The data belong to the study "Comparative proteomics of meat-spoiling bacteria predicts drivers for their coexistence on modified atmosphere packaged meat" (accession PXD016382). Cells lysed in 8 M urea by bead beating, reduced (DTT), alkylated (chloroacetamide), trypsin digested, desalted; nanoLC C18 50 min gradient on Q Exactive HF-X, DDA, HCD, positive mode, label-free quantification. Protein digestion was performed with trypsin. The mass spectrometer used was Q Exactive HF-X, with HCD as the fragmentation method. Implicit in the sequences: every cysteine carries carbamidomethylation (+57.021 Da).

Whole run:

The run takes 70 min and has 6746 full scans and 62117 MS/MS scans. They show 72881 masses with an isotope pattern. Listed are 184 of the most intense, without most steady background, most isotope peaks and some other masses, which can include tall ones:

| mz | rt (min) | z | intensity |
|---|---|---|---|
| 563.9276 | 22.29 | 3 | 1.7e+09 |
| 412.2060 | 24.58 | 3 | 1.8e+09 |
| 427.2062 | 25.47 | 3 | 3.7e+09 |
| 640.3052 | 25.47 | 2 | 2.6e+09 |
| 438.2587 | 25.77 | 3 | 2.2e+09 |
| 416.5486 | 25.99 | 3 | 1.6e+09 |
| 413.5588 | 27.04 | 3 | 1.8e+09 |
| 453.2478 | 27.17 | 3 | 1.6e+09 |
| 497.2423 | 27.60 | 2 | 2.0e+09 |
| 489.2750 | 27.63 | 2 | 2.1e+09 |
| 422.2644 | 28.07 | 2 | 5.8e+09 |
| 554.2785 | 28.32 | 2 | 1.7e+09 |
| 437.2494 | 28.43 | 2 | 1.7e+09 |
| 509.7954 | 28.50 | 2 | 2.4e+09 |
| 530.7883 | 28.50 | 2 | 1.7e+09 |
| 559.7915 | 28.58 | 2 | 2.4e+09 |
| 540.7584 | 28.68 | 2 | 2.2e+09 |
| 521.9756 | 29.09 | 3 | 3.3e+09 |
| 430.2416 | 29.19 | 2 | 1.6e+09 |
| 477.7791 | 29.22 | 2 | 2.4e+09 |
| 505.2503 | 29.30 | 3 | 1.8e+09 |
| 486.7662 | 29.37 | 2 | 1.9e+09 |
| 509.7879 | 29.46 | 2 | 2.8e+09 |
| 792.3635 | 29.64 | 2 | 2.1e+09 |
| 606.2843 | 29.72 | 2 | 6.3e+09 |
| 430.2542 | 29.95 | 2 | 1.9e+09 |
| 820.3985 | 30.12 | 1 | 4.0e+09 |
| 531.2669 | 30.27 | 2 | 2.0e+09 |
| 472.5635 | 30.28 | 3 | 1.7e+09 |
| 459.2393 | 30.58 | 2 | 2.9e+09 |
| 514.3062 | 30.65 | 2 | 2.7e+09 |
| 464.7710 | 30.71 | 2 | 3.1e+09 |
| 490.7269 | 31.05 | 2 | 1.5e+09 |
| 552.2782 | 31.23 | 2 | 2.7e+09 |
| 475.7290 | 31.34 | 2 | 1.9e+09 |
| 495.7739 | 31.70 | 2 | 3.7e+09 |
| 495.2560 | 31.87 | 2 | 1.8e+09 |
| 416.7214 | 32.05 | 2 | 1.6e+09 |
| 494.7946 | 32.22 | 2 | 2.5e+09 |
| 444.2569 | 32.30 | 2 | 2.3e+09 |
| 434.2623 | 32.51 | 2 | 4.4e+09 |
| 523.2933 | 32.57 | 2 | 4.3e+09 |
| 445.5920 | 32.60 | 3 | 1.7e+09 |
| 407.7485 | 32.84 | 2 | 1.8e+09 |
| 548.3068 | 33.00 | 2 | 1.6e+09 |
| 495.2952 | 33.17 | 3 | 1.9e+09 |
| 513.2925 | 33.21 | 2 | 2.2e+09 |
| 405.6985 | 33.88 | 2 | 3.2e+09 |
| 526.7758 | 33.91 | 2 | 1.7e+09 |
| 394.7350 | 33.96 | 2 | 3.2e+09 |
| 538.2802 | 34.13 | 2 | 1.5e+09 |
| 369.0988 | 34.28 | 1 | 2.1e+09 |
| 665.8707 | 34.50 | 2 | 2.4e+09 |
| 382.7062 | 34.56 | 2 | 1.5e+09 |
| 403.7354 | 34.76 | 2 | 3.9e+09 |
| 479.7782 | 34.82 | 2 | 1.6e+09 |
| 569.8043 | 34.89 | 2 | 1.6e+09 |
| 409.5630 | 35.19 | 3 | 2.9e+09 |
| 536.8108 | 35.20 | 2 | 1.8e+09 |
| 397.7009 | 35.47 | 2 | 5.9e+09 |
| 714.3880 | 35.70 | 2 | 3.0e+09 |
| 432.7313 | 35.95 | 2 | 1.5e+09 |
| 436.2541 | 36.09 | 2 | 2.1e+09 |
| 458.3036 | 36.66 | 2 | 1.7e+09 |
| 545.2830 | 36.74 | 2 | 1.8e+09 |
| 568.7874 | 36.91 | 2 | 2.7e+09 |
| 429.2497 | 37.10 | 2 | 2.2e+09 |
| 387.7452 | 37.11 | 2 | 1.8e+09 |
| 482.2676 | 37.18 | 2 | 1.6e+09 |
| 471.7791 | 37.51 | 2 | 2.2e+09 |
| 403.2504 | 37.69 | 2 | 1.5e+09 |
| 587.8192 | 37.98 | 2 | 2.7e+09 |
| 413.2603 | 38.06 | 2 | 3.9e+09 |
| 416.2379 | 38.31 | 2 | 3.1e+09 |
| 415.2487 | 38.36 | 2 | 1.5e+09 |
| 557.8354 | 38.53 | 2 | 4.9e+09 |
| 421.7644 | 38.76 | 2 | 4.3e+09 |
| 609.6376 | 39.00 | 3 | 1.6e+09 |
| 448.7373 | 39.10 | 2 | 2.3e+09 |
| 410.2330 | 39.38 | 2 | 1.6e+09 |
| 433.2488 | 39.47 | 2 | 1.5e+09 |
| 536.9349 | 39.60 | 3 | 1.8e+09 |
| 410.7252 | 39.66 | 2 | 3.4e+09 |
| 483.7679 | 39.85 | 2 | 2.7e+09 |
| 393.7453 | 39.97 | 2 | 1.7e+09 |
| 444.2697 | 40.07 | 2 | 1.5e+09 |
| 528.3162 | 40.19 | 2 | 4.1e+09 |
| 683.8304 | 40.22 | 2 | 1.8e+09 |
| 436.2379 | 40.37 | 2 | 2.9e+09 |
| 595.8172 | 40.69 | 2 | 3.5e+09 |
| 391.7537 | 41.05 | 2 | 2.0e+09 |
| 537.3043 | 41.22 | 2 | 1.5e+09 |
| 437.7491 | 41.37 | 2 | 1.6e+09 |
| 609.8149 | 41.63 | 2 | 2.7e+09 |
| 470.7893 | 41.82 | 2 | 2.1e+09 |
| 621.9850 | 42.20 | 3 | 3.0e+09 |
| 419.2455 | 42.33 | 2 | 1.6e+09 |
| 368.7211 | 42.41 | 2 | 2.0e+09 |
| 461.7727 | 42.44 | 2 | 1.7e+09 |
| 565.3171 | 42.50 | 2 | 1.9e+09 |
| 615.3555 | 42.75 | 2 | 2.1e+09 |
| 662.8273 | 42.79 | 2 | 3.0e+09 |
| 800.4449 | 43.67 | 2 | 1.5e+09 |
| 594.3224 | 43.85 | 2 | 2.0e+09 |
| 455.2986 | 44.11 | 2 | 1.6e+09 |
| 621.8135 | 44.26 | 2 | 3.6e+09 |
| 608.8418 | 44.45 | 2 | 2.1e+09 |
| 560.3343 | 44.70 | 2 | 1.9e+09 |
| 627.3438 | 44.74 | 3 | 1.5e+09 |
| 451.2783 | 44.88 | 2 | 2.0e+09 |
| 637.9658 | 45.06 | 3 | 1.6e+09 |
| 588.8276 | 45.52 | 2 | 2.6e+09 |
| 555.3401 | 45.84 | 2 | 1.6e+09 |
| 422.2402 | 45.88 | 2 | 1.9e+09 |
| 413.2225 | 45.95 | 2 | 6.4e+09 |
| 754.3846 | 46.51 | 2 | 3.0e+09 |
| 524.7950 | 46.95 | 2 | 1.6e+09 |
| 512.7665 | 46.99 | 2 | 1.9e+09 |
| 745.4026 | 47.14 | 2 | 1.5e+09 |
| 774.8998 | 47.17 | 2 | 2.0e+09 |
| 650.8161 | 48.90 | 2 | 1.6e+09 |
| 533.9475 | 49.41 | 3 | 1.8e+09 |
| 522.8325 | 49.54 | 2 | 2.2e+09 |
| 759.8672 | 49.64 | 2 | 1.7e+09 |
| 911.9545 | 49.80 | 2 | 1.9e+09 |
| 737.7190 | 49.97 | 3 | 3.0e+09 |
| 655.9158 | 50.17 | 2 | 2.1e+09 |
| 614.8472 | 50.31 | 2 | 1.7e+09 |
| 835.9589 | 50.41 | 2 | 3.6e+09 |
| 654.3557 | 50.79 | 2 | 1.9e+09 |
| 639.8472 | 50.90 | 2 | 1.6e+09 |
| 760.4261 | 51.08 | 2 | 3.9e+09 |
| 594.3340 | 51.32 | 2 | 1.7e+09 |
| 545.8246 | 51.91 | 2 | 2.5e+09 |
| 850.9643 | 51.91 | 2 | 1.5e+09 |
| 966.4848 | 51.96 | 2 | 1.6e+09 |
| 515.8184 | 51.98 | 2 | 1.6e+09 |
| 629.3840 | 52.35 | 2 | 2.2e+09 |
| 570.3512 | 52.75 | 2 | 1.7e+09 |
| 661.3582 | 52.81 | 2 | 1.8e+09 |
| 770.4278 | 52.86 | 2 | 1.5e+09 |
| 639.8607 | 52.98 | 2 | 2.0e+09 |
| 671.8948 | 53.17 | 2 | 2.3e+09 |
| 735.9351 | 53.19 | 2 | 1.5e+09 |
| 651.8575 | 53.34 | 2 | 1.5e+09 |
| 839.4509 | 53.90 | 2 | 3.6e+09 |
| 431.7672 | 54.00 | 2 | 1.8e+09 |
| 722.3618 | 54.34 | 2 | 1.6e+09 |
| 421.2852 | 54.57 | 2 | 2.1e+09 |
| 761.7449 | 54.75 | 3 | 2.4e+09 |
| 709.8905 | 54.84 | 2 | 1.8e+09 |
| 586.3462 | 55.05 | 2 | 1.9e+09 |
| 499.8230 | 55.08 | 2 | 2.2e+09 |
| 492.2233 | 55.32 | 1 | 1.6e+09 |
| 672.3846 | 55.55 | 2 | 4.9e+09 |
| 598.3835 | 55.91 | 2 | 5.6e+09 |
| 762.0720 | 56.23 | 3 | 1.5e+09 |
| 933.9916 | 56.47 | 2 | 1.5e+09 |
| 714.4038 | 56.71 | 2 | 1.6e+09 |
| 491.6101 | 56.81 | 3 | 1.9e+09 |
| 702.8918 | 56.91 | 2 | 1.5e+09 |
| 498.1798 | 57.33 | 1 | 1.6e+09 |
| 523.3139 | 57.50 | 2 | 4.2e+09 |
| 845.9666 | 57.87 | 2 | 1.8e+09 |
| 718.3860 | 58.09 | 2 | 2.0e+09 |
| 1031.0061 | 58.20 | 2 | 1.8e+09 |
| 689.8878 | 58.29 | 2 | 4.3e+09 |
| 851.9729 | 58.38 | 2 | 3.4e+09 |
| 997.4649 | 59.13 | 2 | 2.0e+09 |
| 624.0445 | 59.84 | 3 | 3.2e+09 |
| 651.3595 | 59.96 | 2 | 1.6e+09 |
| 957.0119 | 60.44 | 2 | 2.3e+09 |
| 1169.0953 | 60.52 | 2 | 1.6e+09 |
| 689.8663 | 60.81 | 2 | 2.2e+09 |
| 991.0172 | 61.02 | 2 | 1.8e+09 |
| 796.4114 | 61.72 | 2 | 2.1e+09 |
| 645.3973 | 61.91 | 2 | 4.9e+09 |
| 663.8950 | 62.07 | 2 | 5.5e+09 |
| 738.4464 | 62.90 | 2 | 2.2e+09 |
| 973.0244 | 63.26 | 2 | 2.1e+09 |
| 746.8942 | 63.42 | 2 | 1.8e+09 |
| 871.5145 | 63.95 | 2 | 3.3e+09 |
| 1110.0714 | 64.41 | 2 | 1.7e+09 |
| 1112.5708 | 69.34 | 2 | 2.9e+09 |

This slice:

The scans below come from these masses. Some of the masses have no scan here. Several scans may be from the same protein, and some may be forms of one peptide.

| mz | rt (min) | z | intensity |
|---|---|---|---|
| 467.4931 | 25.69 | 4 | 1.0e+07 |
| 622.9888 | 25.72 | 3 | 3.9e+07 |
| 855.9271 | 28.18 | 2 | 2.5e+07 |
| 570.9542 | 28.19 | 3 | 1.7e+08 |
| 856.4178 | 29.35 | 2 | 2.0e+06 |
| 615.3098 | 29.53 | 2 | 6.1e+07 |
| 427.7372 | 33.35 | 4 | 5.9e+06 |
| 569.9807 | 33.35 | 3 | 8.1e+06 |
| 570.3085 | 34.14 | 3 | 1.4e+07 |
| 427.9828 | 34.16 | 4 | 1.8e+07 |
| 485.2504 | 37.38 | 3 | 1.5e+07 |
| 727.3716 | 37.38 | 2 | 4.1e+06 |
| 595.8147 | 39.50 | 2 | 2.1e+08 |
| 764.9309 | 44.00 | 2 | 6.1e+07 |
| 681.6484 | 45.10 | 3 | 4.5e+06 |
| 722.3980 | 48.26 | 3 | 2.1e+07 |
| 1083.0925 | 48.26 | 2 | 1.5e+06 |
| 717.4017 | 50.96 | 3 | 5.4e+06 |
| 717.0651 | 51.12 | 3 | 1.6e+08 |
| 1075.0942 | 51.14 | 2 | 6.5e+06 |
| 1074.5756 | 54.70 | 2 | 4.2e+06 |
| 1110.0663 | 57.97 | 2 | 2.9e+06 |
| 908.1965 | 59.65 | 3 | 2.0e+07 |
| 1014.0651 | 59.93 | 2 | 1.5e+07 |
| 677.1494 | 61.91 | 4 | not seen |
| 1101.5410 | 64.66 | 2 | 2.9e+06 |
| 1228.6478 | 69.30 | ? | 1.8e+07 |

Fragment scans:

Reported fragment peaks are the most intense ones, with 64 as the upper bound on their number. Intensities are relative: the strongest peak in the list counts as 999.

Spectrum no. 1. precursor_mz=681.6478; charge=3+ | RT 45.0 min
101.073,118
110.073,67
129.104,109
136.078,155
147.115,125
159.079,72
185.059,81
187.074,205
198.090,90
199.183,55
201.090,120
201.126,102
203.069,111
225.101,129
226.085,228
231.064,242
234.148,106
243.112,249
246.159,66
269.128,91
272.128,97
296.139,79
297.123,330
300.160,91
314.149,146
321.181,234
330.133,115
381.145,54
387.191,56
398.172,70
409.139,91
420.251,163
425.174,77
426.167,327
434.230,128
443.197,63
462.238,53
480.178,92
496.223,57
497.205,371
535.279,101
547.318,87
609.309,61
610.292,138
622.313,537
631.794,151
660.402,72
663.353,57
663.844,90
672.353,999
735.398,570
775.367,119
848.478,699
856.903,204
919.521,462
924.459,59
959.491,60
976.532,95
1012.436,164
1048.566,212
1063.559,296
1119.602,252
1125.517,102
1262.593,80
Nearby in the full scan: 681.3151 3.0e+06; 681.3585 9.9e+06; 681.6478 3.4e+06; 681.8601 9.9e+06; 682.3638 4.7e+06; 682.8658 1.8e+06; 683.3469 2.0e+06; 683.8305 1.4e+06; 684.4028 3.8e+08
Leading candidate: DDVYTSVHIEEYESEAR as its M+1 isotope - 90%
Fragment ions: {"b2": 231.064, "y14^2": 856.903, "y8": 1012.436, "immonium Y": 136.078, "y10^2": 631.794, "y13^2": 775.367, "b3": 330.133, "a2": 203.069, "y9": 1125.517, "immonium H": 110.073, "y2": 246.159, "y4": 462.238}

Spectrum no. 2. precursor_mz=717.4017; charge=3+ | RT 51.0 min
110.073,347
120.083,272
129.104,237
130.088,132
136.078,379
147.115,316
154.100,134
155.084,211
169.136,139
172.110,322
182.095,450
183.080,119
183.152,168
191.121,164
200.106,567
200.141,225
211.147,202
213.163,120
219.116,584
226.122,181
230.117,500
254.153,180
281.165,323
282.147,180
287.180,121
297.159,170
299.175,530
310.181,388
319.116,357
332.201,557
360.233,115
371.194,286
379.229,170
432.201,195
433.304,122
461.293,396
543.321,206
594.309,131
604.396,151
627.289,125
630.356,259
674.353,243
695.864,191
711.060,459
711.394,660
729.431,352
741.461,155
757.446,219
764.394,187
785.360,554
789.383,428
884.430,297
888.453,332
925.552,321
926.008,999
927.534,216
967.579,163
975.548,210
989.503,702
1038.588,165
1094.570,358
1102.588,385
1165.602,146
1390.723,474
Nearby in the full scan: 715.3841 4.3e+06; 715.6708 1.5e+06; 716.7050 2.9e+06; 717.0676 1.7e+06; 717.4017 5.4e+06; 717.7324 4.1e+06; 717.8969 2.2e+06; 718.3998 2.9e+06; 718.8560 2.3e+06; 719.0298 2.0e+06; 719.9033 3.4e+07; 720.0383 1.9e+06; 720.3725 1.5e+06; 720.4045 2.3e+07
Leading candidate: QAVPLIHPQAPLVGTGMEYK as its M+1 isotope - 99%
Fragment ions: {"y17^2": 926.008, "parent-NH3^3": 711.394, "b2": 200.106, "y7": 785.360, "b3": 299.175, "y13": 1390.723, "parent-H2O^3": 711.060, "b2-H2O": 182.095, "internal-PLIH": 461.293, "y2": 310.181, "immonium Y": 136.078, "y10": 1094.570, "immonium H": 110.073, "b3-H2O": 281.165, "a2": 172.110, "y1": 147.115, "y8": 884.430, "y1-H2O": 129.104, "y18^2": 975.548, "internal-PL": 211.147, "y13^2": 695.864, "y14^2": 764.394, "internal-PQ": 226.122, "b3-NH3": 282.147, "internal-PQA": 297.159, "internal-PL-CO": 183.152, "b10-NH3": 1038.588, "b6-H2O": 604.396, "y11": 1165.602, "y1-NH3": 130.088, "y5": 627.289, "internal-LV": 213.163, "b2-NH3": 183.080}

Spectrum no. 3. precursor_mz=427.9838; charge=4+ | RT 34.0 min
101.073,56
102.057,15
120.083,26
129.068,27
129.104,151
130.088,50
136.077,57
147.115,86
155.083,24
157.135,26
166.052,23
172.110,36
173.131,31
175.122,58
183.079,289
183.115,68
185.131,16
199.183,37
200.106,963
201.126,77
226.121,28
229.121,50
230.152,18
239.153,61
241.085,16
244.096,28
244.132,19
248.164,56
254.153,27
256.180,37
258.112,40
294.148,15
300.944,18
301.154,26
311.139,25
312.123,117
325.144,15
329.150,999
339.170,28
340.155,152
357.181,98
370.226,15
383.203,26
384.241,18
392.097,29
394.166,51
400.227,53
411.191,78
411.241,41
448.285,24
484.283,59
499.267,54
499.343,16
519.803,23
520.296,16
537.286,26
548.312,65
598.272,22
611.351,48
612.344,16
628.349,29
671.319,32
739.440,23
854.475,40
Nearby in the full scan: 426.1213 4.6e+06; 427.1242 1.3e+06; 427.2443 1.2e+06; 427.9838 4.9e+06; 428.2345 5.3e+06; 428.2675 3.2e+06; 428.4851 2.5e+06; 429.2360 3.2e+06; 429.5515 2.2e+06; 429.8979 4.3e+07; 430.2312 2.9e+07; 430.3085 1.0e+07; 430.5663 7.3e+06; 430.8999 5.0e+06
Leading candidate: VRQDN[+0.9840]GALDKYSITK - 98%
Fragment ions: {"y1-H2O": 129.104, "y1": 147.115, "y10^2": 548.312, "b2-NH3": 239.153, "y8^2": 484.283, "immonium Y": 136.077, "immonium Q": 101.073, "y2": 248.164, "b4": 499.267, "y1-NH3": 130.088, "y5": 611.351, "y7": 854.475, "b2": 256.180, "b6": 671.319, "b2-NH3^2": 120.083, "y14^3": 537.286, "y4": 448.285, "y6": 739.440, "y9^2": 519.803, "b3": 384.241, "y2-H2O": 230.152, "y6^2": 370.226}

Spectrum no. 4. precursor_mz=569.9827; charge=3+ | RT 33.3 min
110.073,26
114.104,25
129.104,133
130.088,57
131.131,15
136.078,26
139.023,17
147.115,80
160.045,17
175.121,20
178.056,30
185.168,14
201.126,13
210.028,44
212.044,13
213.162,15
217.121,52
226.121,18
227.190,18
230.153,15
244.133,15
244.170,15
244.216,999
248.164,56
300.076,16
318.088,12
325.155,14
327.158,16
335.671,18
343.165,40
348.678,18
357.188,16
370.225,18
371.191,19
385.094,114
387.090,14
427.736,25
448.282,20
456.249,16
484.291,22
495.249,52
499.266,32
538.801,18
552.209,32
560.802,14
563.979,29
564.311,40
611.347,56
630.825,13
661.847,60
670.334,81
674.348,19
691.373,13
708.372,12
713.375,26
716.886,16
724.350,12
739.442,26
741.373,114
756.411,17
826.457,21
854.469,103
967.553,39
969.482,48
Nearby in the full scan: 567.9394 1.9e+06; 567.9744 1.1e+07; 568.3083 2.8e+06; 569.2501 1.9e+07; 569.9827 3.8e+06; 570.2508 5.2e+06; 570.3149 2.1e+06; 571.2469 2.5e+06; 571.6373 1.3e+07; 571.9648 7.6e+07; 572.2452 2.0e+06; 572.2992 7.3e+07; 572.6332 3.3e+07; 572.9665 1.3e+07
Relative to scan 3, the neutral mass is about 0.98 Da lighter. Shared peaks include that scan's y1, y2, y4, y5, y6, y6^2, y7 and y8^2. Shifted by that mass: scan 3's b6 to 670.334.
Leading candidate: VRQDNGALDKYSITK - 99%
Fragment ions: {"y1-H2O": 129.104, "b7": 741.373, "y7": 854.469, "b6": 670.334, "y1": 147.115, "y1-NH3": 130.088, "y2": 248.164, "y5": 611.347, "b9": 969.482, "parent-NH3^3": 564.311, "y8": 967.553, "b4": 499.266, "parent-H2O^3": 563.979, "immonium Y": 136.078, "y6": 739.442, "a7": 713.375, "y7^2": 427.736, "y8^2": 484.291, "y4": 448.282, "b12^2": 674.348, "b7^2": 371.191, "b6^2": 335.671, "y6^2": 370.225, "b6-NH3^2": 327.158, "y2-H2O": 230.153, "b11^2": 630.825, "b7-NH3": 724.350}

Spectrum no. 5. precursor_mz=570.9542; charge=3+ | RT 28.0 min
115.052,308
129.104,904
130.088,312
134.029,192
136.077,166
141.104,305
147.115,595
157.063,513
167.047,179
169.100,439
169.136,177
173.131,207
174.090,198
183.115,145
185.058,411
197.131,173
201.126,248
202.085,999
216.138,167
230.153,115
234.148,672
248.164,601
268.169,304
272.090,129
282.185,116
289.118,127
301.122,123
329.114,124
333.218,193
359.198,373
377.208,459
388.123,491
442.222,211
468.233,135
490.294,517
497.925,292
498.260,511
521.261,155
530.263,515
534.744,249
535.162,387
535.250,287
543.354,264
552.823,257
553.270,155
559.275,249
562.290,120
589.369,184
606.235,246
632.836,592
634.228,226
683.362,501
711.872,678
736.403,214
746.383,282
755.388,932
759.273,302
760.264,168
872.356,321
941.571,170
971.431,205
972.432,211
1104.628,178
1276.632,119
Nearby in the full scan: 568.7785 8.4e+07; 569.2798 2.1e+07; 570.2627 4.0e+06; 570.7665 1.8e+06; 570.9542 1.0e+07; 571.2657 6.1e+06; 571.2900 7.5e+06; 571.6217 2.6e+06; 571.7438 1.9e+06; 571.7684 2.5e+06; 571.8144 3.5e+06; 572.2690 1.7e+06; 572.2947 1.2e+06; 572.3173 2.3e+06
Leading candidate: SNSGTCYNQRPIVSK - 99%
Fragment ions: {"b2": 202.085, "y13^2": 755.388, "y1-H2O": 129.104, "y12^2": 711.872, "y2": 234.148, "y1": 147.115, "y10^2": 632.836, "y11^2": 683.362, "b2-NH3": 185.058, "y1-NH3": 130.088, "y13-H2O^2": 746.383, "y5": 543.354, "y9^2": 552.823, "a2": 174.090, "y3": 333.218, "y9": 1104.628, "y8": 941.571, "y2-H2O": 216.138, "immonium Y": 136.077, "b3-NH3": 272.090, "b3": 289.118, "b4-NH3": 329.114}

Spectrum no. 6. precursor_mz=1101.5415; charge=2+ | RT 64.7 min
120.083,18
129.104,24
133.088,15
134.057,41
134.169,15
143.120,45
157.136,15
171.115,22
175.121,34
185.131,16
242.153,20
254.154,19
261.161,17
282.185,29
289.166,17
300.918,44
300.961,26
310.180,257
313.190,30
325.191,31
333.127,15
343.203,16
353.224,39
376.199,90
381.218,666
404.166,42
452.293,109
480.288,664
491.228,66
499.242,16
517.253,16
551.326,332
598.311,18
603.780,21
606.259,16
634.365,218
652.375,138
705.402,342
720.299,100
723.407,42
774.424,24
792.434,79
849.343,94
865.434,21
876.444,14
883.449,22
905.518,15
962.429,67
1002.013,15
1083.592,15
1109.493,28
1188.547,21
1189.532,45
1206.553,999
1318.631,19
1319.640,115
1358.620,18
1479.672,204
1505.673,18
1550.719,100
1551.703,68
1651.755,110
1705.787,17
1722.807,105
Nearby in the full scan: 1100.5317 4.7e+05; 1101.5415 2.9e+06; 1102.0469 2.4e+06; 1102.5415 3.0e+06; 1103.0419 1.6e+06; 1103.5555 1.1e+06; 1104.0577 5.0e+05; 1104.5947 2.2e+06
Leading candidate: [-17.0265]-QVVAVATACIPFLENDDSNR - 99%
Fragment ions: {"y10": 1206.553, "b4": 381.218, "b5": 480.288, "b8-H2O": 705.402, "b6": 551.326, "b3": 310.180, "b7-H2O": 634.365, "y12": 1479.672, "b7": 652.375, "y11": 1319.640, "y14": 1651.755, "a5": 452.293, "y15": 1722.807, "y13": 1550.719, "y6": 720.299, "y7": 849.343, "y3": 376.199, "y8": 962.429, "y4": 491.228, "y10-NH3": 1189.532, "internal-VA-CO": 143.120, "b8": 723.407, "internal-ATAC": 404.166, "a4": 353.224, "y1": 175.121, "a3": 282.185, "y9": 1109.493, "b9": 883.449, "internal-VA": 171.115, "b9-H2O": 865.434, "y10^2": 603.780, "y10-H2O": 1188.547, "internal-AVA": 242.153, "immonium F": 120.083, "internal-FL": 261.161, "y2": 289.166, "internal-AVAT": 343.203, "y5": 606.259, "internal-TAC": 333.127}

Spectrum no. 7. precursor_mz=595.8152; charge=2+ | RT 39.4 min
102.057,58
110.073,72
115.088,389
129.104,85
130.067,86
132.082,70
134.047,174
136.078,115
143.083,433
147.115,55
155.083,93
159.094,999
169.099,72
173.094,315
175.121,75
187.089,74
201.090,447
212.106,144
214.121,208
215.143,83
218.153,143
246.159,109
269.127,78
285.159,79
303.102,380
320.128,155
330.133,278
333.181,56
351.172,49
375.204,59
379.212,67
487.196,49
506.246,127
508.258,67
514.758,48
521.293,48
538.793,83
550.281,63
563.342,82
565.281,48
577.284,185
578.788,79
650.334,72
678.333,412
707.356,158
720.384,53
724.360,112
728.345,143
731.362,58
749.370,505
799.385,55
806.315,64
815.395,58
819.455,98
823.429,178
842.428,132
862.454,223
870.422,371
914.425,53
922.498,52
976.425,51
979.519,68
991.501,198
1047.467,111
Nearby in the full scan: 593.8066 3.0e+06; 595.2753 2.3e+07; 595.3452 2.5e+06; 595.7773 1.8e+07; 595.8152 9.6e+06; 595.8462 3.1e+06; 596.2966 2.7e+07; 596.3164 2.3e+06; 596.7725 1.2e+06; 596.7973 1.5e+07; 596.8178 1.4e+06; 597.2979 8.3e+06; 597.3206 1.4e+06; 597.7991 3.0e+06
Leading candidate: NPGVVEYVDAK - 90%
Fragment ions: {"y7": 823.429, "b2": 212.106, "y2": 218.153, "immonium Y": 136.078, "y6": 724.360, "y1-H2O": 129.104, "y10^2": 538.793, "b3": 269.127, "y9": 979.519, "immonium E": 102.057, "y3": 333.181, "y1": 147.115, "y8": 922.498, "b4-NH3": 351.172}
Likely co-fragmented peptide: AAAAVHEGYWD, charge 2, m/z 595.28; its peaks: y1 134.047, b2 143.083, b3 214.121, b4 285.159, y2 320.128, b7 650.334, b8 707.356, y6 806.315, b9 870.422, y8 976.425, y9 1047.467

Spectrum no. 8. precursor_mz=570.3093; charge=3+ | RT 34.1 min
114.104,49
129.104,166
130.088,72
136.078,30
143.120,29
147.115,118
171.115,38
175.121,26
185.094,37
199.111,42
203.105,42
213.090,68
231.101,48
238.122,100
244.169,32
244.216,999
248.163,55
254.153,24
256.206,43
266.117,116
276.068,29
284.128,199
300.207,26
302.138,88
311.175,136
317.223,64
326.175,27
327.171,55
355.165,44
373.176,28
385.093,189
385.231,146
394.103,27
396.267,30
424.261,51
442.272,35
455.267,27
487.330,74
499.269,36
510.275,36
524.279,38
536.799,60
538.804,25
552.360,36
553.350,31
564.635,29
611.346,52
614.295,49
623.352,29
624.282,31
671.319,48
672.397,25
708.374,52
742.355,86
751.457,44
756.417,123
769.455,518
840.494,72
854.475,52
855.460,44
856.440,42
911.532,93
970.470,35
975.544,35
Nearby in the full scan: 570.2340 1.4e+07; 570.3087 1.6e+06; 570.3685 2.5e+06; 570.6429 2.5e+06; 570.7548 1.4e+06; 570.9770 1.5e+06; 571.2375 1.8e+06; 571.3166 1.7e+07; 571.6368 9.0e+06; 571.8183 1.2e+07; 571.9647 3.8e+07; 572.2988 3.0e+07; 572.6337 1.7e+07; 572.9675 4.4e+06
Same neutral mass as scan 3, at another charge and at about the same time. The peaks in common include scan 3's b4, b6, y1, y2, y5 and y7.
Leading candidate: VRQDN[+0.9840]GALDKYSITK - 90%
Fragment ions: {"y1-H2O": 129.104, "y1": 147.115, "b7": 742.355, "y1-NH3": 130.088, "y2": 248.163, "y5": 611.346, "y7": 854.475, "b5": 614.295, "b6": 671.319, "b4": 499.269, "b9": 970.470, "immonium Y": 136.078, "parent-NH3^3": 564.635}

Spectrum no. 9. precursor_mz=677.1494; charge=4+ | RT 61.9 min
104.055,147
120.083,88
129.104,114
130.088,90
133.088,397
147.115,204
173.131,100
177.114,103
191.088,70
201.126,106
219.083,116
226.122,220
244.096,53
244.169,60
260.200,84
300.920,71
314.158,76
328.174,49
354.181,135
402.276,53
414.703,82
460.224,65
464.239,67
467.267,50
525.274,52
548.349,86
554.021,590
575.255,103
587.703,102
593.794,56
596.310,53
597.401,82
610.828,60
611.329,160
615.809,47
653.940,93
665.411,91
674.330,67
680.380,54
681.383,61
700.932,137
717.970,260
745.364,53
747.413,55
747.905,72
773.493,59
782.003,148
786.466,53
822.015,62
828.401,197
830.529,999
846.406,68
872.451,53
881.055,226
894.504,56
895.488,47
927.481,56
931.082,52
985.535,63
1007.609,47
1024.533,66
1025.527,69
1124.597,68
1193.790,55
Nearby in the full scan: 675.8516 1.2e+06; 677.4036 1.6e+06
Leading candidate: MSIQDVATVTPQQLINIRPVVAAIK - 99%
Fragment ions: {"y15^2": 830.529, "y15^3": 554.021, "y13^2": 717.970, "y16^2": 881.055, "internal-PQ": 226.122, "y1": 147.115, "b8-H2O": 828.401, "y14^2": 782.003, "immonium M": 104.055, "internal-PQQ": 354.181, "b2": 219.083, "y1-H2O": 129.104, "internal-SI": 201.126, "b5": 575.255, "y16^3": 587.703, "internal-SI-CO": 173.131, "y12^2": 653.940, "y1-NH3": 130.088, "y2": 260.200, "y11^2": 597.401, "b3-H2O": 314.158, "a2": 191.088, "b8": 846.406, "b6": 674.330, "b4": 460.224, "y15-NH3^2": 822.015, "y14-NH3^2": 773.493, "b9-H2O": 927.481, "y11": 1193.790, "y4": 402.276, "internal-QD": 244.096, "b7": 745.364, "internal-PQQL": 467.267}

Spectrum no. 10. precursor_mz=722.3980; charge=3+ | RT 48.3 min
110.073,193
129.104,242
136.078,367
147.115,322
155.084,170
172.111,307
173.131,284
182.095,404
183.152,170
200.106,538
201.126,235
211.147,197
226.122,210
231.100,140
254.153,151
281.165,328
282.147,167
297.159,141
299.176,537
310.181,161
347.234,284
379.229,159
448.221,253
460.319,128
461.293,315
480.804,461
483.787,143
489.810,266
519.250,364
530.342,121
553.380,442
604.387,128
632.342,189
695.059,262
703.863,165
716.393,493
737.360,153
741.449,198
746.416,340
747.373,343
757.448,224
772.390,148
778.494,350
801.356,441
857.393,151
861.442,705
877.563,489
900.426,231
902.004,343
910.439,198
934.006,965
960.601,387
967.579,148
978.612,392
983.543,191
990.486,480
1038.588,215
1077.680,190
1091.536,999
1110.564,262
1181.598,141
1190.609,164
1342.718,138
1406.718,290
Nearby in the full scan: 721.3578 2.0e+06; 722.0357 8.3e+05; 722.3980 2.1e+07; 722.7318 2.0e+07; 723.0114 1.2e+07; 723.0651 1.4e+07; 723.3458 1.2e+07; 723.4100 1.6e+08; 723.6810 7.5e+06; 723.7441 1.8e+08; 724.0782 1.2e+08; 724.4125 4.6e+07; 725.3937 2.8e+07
Leading candidate: QAVPLIHPQAPLVGTGM[+15.9949]EYK - 99%
Fragment ions: {"y17^2": 934.006, "b2": 200.106, "b3": 299.176, "parent-H2O^3": 716.393, "y7": 801.356, "b2-H2O": 182.095, "immonium Y": 136.078, "y17-CH4SO^2": 902.004, "b3-H2O": 281.165, "y1": 147.115, "internal-PLIH": 461.293, "a2": 172.111, "y13": 1406.718, "y10": 1110.564, "y1-H2O": 129.104, "y8": 900.426, "b10-NH3": 1038.588, "b7-H2O": 741.449, "immonium H": 110.073, "y18^2": 983.543, "b3-NH3": 282.147, "y13^2": 703.863, "y2": 310.181, "y7-CH4SO": 737.360, "y14^2": 772.390, "b9-H2O^2": 483.787, "y11": 1181.598, "internal-PQA": 297.159, "y13-CH4SO": 1342.718, "b6-H2O": 604.387}
Likely co-fragmented peptide: KPITIPAGVTVTENGNDITVK, charge 3, m/z 723.08; its peaks: y3 347.234, y4 460.319, b5 553.380, y7 746.416, b8 778.494, b9 877.563, b10 978.612, b11 1077.680

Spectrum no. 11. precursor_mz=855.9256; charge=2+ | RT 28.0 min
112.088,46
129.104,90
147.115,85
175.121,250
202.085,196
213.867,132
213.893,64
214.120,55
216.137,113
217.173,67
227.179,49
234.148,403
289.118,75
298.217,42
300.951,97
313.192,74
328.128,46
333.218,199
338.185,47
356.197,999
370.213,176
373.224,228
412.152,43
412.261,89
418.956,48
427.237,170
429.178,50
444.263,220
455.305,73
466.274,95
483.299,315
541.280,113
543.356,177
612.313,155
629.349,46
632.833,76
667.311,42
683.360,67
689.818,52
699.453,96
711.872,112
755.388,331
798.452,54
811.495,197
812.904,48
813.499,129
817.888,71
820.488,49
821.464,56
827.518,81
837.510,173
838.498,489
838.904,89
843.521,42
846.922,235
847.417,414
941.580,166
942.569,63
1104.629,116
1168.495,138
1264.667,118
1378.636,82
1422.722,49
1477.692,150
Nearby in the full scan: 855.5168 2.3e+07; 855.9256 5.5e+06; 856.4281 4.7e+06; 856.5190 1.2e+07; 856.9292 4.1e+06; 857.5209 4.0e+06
The same neutral mass as scan 5, in a different charge state and at about the same time. Recurring here: that scan's y2, y3, y5, y9, y10^2, y11^2, y12^2 and y13^2.
Leading candidate: SNSGTCYNQRPIVSK - 99%
Fragment ions: {"parent-NH3^2": 847.417, "y2": 234.148, "y13^2": 755.388, "parent-H2O^2": 846.922, "y3": 333.218, "b2": 202.085, "y5": 543.356, "b13": 1477.692, "b10": 1168.495, "y10": 1264.667, "y9": 1104.629, "y2-H2O": 216.137, "y12^2": 711.872, "y6": 699.453, "y1-H2O": 129.104, "y1": 147.115, "b12": 1378.636, "y7": 827.518, "y10^2": 632.833, "b3": 289.118, "y11^2": 683.360, "b12^2": 689.818, "b5-H2O": 429.178, "y12": 1422.722, "immonium R-NH3": 112.088, "b4-H2O": 328.128}

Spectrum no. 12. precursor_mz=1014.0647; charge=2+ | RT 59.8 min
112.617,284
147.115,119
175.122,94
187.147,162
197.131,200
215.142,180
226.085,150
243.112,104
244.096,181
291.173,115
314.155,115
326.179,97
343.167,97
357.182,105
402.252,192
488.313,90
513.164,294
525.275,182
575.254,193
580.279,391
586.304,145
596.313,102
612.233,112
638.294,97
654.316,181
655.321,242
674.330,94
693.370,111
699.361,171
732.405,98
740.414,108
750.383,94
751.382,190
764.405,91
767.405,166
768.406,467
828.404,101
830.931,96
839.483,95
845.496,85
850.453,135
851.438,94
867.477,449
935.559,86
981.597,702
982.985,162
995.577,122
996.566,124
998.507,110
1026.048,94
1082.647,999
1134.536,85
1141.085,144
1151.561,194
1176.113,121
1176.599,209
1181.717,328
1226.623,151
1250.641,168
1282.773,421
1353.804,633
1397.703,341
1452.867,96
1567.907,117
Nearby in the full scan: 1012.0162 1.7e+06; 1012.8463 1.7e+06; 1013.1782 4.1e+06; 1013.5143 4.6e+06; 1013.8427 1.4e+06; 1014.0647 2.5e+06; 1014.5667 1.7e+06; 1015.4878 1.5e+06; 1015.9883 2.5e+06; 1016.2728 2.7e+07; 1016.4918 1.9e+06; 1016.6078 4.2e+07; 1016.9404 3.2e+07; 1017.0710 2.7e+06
Leading candidate: MSIQDVATVTPQQLINIR - 99%
Fragment ions: {"y9": 1082.647, "y8": 981.597, "y12": 1353.804, "y11": 1282.773, "y10": 1181.717, "b5": 575.254, "y3": 402.252, "y14": 1567.907, "b3-H2O": 314.155, "internal-IQD": 357.182, "b8-H2O": 828.404, "internal-QDV": 343.167, "y13": 1452.867, "y15-H2O^2": 839.483, "b6": 674.330, "y1": 175.122}

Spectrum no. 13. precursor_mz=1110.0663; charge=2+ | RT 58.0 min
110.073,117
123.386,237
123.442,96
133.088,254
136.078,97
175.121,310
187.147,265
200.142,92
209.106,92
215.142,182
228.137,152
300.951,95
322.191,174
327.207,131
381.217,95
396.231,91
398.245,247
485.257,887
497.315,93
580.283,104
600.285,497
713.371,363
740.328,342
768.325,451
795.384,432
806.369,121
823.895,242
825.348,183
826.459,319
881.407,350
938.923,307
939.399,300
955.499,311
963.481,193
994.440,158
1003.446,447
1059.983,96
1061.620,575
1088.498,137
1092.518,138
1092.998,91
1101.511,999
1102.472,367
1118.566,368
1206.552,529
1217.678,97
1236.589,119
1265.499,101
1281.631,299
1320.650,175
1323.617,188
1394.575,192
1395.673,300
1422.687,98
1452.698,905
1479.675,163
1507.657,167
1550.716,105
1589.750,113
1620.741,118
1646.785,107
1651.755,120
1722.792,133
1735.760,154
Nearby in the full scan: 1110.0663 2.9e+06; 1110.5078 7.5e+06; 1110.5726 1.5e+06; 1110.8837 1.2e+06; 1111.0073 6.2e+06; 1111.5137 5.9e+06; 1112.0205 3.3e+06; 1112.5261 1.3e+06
Against scan 6, the neutral mass is about 17.05 Da heavier. The peaks in common include that scan's y1, y10, y12, y13, y14 and y15.
Leading candidate: QVVAVATACIPFLENDDSNR - 85%; another sequence or form - 15%
Fragment ions: {"y10": 1206.552, "y1": 175.121, "b4": 398.245, "y12": 1479.675, "b2": 228.137, "y15": 1722.792, "b3": 327.207, "y14": 1651.755, "y13": 1550.716, "b4-NH3": 381.217, "b5": 497.315, "a2": 200.142}
Likely co-fragmented peptide: TLEDDGHGNYYEIIDYFR, charge 2, m/z 1110.51; its peaks: b2 215.142, y2 322.191, y3 485.257, y4 600.285, y5 713.371, b7 768.325, b8 825.348, y6 826.459, y7 955.499, y8 1118.566, y9 1281.631, b12 1394.575, y10 1395.673, y11 1452.698, b13 1507.657, y12 1589.750, b14 1620.741, y13 1646.785, b15 1735.760

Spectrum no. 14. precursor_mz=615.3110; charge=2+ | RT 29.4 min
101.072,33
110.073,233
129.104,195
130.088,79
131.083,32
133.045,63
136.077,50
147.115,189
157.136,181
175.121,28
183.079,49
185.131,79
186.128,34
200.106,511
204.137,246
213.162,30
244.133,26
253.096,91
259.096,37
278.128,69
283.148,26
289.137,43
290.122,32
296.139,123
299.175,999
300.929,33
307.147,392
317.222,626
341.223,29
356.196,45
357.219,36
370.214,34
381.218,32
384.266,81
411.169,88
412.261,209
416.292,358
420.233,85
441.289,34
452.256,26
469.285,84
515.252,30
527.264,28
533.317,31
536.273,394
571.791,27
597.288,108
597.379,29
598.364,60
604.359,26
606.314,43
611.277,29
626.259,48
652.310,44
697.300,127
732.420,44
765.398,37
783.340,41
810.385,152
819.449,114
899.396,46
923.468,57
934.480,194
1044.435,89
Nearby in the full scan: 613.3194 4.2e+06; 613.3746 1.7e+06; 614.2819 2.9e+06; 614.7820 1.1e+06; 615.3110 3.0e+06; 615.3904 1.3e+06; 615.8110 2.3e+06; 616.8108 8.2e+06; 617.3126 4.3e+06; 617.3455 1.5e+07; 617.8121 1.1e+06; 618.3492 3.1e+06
Leading candidate: SAHDSGAALICK - 99%
Fragment ions: {"internal-GAA": 200.106, "y10^2": 536.273, "y2": 307.147, "immonium H": 110.073, "y1-H2O": 129.104, "y9": 934.480, "y1": 147.115, "b9": 810.385, "b8": 697.300, "b3": 296.139, "y8": 819.449, "b4": 411.169, "y3": 420.233, "y1-NH3": 130.088, "b3-H2O": 278.128, "immonium C(cam)": 133.045, "b10": 923.468, "b7": 626.259, "y7": 732.420, "y2-H2O": 289.137, "y2-NH3": 290.122, "a2": 131.083, "y4": 533.317, "y10-H2O^2": 527.264, "y11^2": 571.791, "y5": 604.359}

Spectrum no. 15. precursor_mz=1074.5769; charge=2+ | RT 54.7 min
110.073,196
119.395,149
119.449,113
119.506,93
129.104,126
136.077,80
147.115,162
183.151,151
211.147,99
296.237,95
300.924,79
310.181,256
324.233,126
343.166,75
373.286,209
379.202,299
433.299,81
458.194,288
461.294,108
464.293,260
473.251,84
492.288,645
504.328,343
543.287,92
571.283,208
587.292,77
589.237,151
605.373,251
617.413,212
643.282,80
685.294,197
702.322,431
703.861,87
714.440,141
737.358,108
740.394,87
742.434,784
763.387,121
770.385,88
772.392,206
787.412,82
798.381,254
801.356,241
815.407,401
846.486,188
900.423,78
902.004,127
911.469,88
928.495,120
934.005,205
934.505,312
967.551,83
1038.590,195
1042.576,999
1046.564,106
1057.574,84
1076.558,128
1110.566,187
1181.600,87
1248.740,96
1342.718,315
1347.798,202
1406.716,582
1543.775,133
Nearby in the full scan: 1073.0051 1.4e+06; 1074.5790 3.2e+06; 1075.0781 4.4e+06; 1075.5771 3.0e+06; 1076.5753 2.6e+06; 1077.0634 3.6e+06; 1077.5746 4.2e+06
Compared with scan 10, this peptide measures about 17.03 Da lighter. Shared peaks include that scan's y7, y8, y10, y11, y13, y13^2, y14^2 and y17^2.
Leading candidate: [-17.0265]-QAVPLIHPQAPLVGTGM[+15.9949]EYK - 99%
Fragment ions: {"parent-CH4SO^2": 1042.576, "b7": 742.434, "b5": 492.288, "y13": 1406.716, "y13-CH4SO": 1342.718, "y17^2 isotope": 934.505, "b4": 379.202, "a5": 464.293, "y2": 310.181, "b6": 605.373, "y7": 801.356, "y14^2": 772.392, "y17^2": 934.005, "b13": 1347.798, "immonium H": 110.073, "b10": 1038.590, "y10": 1110.566, "y1": 147.115, "internal-PL-CO": 183.151, "a7": 714.440, "y14": 1543.775, "y17-CH4SO^2": 902.004, "y1-H2O": 129.104, "internal-PLI": 324.233, "y14-H2O^2": 763.387, "internal-PLIH": 461.294, "y7-CH4SO": 737.358, "y10-CH4SO": 1046.564, "internal-PL": 211.147, "b18-NH3^2": 911.469, "y13^2": 703.861, "y14-CH4SO^2": 740.394, "y11": 1181.600, "b9": 967.551, "immonium Y": 136.077, "y5": 643.282, "y8": 900.423}

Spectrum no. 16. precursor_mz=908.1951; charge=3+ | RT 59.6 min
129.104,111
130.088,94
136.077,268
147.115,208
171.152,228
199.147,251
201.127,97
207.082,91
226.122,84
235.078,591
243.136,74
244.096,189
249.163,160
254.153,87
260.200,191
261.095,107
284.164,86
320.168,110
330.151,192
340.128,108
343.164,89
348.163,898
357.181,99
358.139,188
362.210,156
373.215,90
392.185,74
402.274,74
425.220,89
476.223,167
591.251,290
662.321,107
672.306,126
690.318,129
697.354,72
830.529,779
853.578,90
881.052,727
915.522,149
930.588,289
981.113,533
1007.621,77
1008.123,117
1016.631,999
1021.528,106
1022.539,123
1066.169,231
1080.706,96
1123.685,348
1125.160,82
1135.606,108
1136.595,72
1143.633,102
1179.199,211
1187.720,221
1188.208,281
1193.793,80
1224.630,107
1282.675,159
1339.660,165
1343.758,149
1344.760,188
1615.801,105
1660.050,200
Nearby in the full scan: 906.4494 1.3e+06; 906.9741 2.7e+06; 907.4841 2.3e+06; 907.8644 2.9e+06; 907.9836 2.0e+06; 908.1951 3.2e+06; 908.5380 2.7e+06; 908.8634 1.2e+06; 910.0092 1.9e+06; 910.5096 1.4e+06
Leading candidate: M[+15.9949]SIQDVATVTPQQLINIRPVVAAIK as its M+1 isotope - 99%
Fragment ions: {"y19^2": 1016.631, "b3": 348.163, "y15^2": 830.529, "y16^2": 881.052, "b2": 235.078, "y18^2": 981.113, "y21^2": 1123.685, "b5": 591.251, "y17^2": 930.588, "internal-VV": 199.147, "y20^2": 1066.169, "internal-VV-CO": 171.152, "y22^2": 1187.720, "y22-NH3^2": 1179.199, "y1": 147.115, "y15": 1660.050, "b3-H2O": 330.151, "y2": 260.200, "internal-QD": 244.096, "b4": 476.223, "b6": 690.318, "b6-H2O": 672.306, "y19-NH3^2": 1008.123, "y1-H2O": 129.104, "a3": 320.168, "internal-IQD": 357.181, "internal-SI": 201.127, "y10": 1080.706, "y1-NH3": 130.088, "a2": 207.082, "y8": 853.578, "internal-ATVT": 373.215, "internal-QDV": 343.164, "b3-CH4SO": 284.164, "internal-PQ": 226.122, "y11": 1193.793, "y19-H2O^2": 1007.621, "y4": 402.274}

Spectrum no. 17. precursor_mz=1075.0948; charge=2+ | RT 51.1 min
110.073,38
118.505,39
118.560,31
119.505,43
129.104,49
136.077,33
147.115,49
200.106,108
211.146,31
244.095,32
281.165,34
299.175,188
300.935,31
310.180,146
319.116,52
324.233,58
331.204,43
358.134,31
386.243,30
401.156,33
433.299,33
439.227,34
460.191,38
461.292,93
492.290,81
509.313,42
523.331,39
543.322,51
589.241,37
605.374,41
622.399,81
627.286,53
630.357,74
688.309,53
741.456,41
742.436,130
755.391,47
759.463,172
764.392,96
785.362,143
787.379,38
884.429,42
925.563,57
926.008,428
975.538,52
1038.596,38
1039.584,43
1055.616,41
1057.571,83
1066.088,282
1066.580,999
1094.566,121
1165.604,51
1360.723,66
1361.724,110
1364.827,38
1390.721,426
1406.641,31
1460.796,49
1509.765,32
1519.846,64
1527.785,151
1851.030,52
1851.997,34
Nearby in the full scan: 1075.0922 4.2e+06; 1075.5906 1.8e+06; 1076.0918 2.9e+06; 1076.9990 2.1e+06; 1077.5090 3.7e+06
Relative to scan 10, this peptide measures about 16.00 Da lighter. Shared peaks include scan 10's b2, b3, y1 and y2. Shifted by that mass: scan 10's y7 to 785.362, y8 to 884.429, y10 to 1094.566, y11 to 1165.604, y13 to 1390.721.
Leading candidate: QAVPLIHPQAPLVGTGMEYK - 99%
Fragment ions: {"parent-NH3^2": 1066.580, "y17^2": 926.008, "y13": 1390.721, "parent-H2O^2": 1066.088, "b3": 299.175, "b7": 759.463, "y14": 1527.785, "y2": 310.180, "y7": 785.362, "b7-NH3": 742.436, "y10": 1094.566, "b2": 200.106, "y14^2": 764.392, "internal-PLIH": 461.292, "b5-NH3": 492.290, "b6": 622.399, "internal-PLI": 324.233, "y5": 627.286, "y17": 1851.030, "y18^2": 975.538, "y11": 1165.604, "y1": 147.115, "y1-H2O": 129.104, "y14-H2O^2": 755.391, "b5": 509.313, "y8": 884.429, "b7-H2O": 741.456, "b6-NH3": 605.374, "b10": 1055.616, "immonium H": 110.073, "b10-NH3": 1038.596, "b13": 1364.827, "y3": 439.227, "b3-H2O": 281.165, "immonium Y": 136.077, "y14-H2O": 1509.765, "internal-PL": 211.146}

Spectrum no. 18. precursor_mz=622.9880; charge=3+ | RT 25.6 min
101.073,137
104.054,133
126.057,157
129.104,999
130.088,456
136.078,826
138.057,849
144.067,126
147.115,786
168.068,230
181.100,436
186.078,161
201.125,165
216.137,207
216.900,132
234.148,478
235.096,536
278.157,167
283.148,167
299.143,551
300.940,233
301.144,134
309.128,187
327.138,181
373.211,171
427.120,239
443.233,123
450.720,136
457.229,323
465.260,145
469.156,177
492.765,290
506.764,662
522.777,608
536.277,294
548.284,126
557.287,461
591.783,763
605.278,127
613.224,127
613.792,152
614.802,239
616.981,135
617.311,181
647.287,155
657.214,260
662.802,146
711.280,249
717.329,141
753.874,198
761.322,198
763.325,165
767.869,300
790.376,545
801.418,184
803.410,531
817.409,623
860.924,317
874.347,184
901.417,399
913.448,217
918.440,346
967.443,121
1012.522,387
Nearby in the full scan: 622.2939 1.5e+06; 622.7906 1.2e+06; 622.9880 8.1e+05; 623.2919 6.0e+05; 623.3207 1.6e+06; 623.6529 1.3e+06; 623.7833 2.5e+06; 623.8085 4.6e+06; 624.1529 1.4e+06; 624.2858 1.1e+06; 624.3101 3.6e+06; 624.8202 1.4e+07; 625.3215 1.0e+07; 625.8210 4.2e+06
Compared with scan 11, this peptide measures about 156.11 Da heavier. The peaks in common include that scan's y1 and y2. Shifted by that mass, divided by the ion's charge: that scan's b12^2 to 767.869 (b13^2 here).
Leading candidate: RSNSGTCYNQRPIVSK - 90%
Fragment ions: {"y1-H2O": 129.104, "immonium Y": 136.078, "y1": 147.115, "b14^2": 817.409, "y14-H2O^2": 803.410, "y2": 234.148, "y1-NH3": 130.088, "b15^2": 860.924, "b13^2": 767.869, "y2-H2O": 216.137, "parent-NH3^3": 617.311, "b7": 763.325, "b11^2": 662.802, "immonium Q": 101.073, "parent-H2O^3": 616.981}

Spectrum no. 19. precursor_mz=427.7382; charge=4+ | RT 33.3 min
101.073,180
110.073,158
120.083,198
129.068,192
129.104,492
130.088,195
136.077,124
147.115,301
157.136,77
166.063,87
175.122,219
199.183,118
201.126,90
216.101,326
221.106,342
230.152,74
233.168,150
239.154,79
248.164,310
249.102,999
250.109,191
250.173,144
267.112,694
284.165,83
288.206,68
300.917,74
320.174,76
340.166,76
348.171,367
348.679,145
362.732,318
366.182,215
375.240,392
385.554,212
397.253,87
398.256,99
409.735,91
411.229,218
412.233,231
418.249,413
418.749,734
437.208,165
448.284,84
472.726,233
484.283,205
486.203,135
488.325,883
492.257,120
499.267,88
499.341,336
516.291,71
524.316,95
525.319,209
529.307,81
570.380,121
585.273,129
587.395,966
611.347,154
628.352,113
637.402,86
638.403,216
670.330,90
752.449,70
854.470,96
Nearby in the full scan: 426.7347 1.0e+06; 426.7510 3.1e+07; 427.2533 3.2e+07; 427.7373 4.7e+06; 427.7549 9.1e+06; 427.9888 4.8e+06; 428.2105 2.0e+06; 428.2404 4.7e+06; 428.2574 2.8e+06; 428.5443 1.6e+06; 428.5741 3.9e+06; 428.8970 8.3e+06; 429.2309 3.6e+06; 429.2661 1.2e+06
The same neutral mass as scan 4, in a different charge state and at about the same time. Shared peaks include scan 4's b4, b6, y1, y2, y4, y5, y7 and y8^2.
Leading candidate: VRQDNGALDKYSITK - 90%
Fragment ions: {"y1-H2O": 129.104, "y2": 248.164, "y1": 147.115, "y8^2": 484.283, "b2-NH3^2": 120.083, "y1-NH3": 130.088, "immonium Q": 101.073, "y5": 611.347, "immonium Y": 136.077, "y7": 854.470, "b6": 670.330, "b4": 499.267, "y4": 448.284, "b2-NH3": 239.154, "y2-H2O": 230.152}
Likely co-fragmented peptide: EHVLSLR, charge 2, m/z 427.25; its peaks: y1 175.122, b2 267.112, y2 288.206, b3 366.182, y3 375.240, y4 488.325, y5 587.395

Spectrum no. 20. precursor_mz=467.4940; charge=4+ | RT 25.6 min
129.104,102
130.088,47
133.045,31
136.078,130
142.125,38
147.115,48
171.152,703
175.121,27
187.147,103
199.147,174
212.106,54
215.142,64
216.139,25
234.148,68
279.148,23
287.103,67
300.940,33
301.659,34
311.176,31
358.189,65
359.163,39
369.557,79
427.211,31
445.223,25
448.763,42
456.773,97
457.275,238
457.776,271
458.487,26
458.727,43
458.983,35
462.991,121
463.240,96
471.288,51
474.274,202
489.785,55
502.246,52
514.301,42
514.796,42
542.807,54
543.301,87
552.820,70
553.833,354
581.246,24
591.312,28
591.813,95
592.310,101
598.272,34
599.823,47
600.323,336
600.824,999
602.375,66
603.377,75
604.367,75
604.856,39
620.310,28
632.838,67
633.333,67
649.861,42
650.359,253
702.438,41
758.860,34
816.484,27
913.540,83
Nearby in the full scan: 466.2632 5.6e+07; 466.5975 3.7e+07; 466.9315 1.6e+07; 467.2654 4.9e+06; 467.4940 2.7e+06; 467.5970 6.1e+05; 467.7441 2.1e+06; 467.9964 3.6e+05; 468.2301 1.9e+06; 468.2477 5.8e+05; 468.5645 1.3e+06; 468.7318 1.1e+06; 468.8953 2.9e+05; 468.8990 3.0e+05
Compared with scan 5, the neutral mass is about 156.11 Da heavier. Shared peaks include that scan's y1, y2, y9^2 and y10^2. Shifted by that mass: scan 5's b2 to 358.189 (b3 here), b3 to 445.223 (b4 here).
Leading candidate: RSNSGTCYNQRPIVSK - 90%
Fragment ions: {"immonium Y": 136.078, "parent-H2O^4": 462.991, "y1-H2O": 129.104, "parent-NH3^4": 463.240, "y9^2": 552.820, "y2": 234.148, "y10^2": 632.838, "b3": 358.189, "y4-NH3^2": 215.142, "b5": 502.246, "y8^2": 471.288, "y1": 147.115, "y1-NH3": 130.088, "immonium C(cam)": 133.045, "b4-H2O": 427.211, "b4": 445.223, "y2-H2O": 216.139}

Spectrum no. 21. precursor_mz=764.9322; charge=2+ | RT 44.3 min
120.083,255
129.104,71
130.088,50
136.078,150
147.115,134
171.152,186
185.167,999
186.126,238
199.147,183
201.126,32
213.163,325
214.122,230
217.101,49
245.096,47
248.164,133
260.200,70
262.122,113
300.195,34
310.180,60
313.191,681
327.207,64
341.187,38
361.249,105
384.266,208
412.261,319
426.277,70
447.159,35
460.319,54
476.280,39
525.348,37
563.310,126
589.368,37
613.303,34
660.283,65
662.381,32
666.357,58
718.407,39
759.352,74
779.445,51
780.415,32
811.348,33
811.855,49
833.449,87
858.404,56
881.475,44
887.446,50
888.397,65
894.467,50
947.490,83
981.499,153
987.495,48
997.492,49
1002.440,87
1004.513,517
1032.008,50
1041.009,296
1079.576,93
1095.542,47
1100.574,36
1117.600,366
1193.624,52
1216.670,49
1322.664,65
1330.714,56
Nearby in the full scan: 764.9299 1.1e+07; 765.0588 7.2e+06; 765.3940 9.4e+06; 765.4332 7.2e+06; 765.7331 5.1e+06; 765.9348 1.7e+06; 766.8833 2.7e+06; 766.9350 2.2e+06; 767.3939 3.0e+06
Leading candidate: VVNVIGNGNVSTDIK - 98%
Fragment ions: {"b3": 313.191, "y10": 1004.513, "y11": 1117.600, "b4": 412.261, "a4": 384.266, "a2": 171.152, "b2": 199.147, "y1": 147.115, "y5": 563.310, "y8": 833.449, "y9": 947.490, "y1-H2O": 129.104, "internal-VNVI": 426.277, "y2": 260.200, "internal-NVI": 327.207, "y13": 1330.714, "y1-NH3": 130.088, "y12": 1216.670, "y10-NH3": 987.495, "y4": 476.280, "b5": 525.348, "y11-NH3": 1100.574, "y6": 662.381}

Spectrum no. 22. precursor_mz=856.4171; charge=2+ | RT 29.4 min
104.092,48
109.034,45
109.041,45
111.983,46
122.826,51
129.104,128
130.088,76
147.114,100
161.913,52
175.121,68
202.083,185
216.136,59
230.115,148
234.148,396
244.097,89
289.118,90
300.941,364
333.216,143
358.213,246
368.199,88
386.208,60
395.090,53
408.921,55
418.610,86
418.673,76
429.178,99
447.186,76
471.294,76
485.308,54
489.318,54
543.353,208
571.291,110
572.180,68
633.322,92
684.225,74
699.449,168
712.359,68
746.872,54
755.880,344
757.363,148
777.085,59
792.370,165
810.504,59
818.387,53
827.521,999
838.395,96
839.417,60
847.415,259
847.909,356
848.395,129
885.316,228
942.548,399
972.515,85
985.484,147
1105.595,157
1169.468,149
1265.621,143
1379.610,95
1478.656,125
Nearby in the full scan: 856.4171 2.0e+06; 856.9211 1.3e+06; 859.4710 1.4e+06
Against scan 5, the neutral mass is about 0.98 Da heavier. Recurring here: that scan's b2, b3, y1, y2, y3 and y5. Shifted by that mass, divided by the ion's charge: that scan's y8 to 942.548, y9 to 1105.595, y10^2 to 633.322, y12^2 to 712.359, y13^2 to 755.880.
Leading candidate: SNSGTCYN[+0.9840]QRPIVSK - 99%
Fragment ions: {"y7": 827.521, "y8": 942.548, "y2": 234.148, "parent-NH3^2": 847.909, "y13^2": 755.880, "parent-H2O^2": 847.415, "b8": 885.316, "y5": 543.353, "b2": 202.083, "y6": 699.449, "y9": 1105.595, "b10": 1169.468, "y10": 1265.621, "y3": 333.216, "y1-H2O": 129.104, "b13": 1478.656, "y1": 147.114, "b5-H2O": 429.178, "b12": 1379.610, "y10^2": 633.322, "b3": 289.118, "internal-N[+0.9840]Q": 244.097, "b5": 447.186, "y1-NH3": 130.088, "y12^2": 712.359, "y7-NH3": 810.504, "y2-H2O": 216.136, "y13-H2O^2": 746.872}

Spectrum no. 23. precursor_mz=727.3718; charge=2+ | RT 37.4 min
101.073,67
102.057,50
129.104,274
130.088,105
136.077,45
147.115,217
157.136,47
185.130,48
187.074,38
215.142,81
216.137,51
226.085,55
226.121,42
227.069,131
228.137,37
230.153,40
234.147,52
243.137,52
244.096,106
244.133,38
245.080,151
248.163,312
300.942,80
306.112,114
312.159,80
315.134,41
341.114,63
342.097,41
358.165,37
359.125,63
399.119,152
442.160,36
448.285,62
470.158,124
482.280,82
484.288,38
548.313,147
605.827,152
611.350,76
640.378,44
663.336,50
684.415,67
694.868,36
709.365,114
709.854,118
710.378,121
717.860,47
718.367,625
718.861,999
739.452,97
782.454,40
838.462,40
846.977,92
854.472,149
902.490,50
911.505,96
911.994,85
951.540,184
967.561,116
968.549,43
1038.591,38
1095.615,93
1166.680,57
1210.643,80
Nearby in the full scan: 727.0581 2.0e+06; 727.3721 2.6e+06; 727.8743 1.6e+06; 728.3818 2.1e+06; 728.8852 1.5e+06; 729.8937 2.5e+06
Compared with scan 8, this peptide measures about 255.18 Da lighter. Shared peaks include that scan's y1, y2, y5 and y7. Moved by the same mass: that scan's b4 to 244.096 (b2 here), b5 to 359.125 (b3 here).
Leading candidate: QDN[+0.9840]GALDKYSITK - 99%
Fragment ions: {"parent-NH3^2": 718.861, "parent-H2O^2": 718.367, "y2": 248.163, "y1-H2O": 129.104, "y1": 147.115, "y11^2": 605.827, "b4-NH3": 399.119, "y7": 854.472, "y10^2": 548.313, "b2-NH3": 227.069, "b5-NH3": 470.158, "y8": 967.561, "b2": 244.096, "y1-NH3": 130.088, "y6": 739.452, "y10": 1095.615, "internal-IT": 215.142, "y11": 1210.643, "y5": 611.350, "a1": 101.073, "b3-H2O": 341.114, "b3": 359.125, "y4": 448.285, "b2-H2O": 226.085, "internal-DK-CO": 216.137, "y12^2": 663.336, "internal-AL": 185.130, "internal-AL-CO": 157.136, "immonium Y": 136.077, "b3-NH3": 342.097, "y2-H2O": 230.153, "internal-DK": 244.133, "y9": 1038.591, "y8^2": 484.288}

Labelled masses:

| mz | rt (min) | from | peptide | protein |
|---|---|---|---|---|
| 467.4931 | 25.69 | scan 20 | RSNSGTCYNQRPIVSK | rpoB |
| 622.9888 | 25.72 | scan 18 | RSNSGTCYNQRPIVSK | rpoB |
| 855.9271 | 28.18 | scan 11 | SNSGTCYNQRPIVSK | rpoB |
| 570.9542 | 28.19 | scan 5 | SNSGTCYNQRPIVSK | rpoB |
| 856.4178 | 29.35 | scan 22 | SNSGTCYN[+0.9840]QRPIVSK | rpoB |
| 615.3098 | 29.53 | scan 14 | SAHDSGAALICK | rpoB |
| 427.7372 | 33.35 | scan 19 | VRQDNGALDKYSITK | rpoB |
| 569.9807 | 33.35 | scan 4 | VRQDNGALDKYSITK | rpoB |
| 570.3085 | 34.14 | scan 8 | VRQDN[+0.9840]GALDKYSITK | rpoB |
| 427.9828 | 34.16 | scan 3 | VRQDN[+0.9840]GALDKYSITK | rpoB |
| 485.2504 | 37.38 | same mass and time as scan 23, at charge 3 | QDN[+0.9840]GALDKYSITK | rpoB |
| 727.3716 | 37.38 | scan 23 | QDN[+0.9840]GALDKYSITK | rpoB |
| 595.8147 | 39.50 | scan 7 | NPGVVEYVDAK | rpoB |
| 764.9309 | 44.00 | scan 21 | VVNVIGNGNVSTDIK | rpoB |
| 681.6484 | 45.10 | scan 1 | DDVYTSVHIEEYESEAR as its M+1 isotope | rpoB |
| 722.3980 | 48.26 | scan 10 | QAVPLIHPQAPLVGTGM[+15.9949]EYK | rpoB |
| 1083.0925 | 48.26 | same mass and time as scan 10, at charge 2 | QAVPLIHPQAPLVGTGM[+15.9949]EYK | rpoB |
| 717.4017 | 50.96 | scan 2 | QAVPLIHPQAPLVGTGMEYK as its M+1 isotope | rpoB |
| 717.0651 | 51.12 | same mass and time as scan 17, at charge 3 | QAVPLIHPQAPLVGTGMEYK | rpoB |
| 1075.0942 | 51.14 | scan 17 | QAVPLIHPQAPLVGTGMEYK | rpoB |
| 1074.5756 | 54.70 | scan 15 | [-17.0265]-QAVPLIHPQAPLVGTGM[+15.9949]EYK | rpoB |
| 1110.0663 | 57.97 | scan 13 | QVVAVATACIPFLENDDSNR | rpoB |
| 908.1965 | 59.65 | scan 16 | M[+15.9949]SIQDVATVTPQQLINIRPVVAAIK as its M+1 isotope | rpoB |
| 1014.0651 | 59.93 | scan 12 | MSIQDVATVTPQQLINIR | rpoB |
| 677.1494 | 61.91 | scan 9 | MSIQDVATVTPQQLINIRPVVAAIK | rpoB |
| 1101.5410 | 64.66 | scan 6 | [-17.0265]-QVVAVATACIPFLENDDSNR | rpoB |
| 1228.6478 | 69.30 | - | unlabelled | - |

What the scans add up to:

- Scans 1, 2, 3, 4, 5, 6, 7, 8, 9, 10, 11, 12, 13, 14, 15, 16, 17, 18, 19, 20, 21, 22 and 23: 12 peptides of DNA-directed RNA polymerase subunit beta (rpoB, A0AAW8RC42). These scans cover residues 367-381, 442-466, 624-643, 653-695, 699-713, 716-731 and 783-799 of its 1194 residues.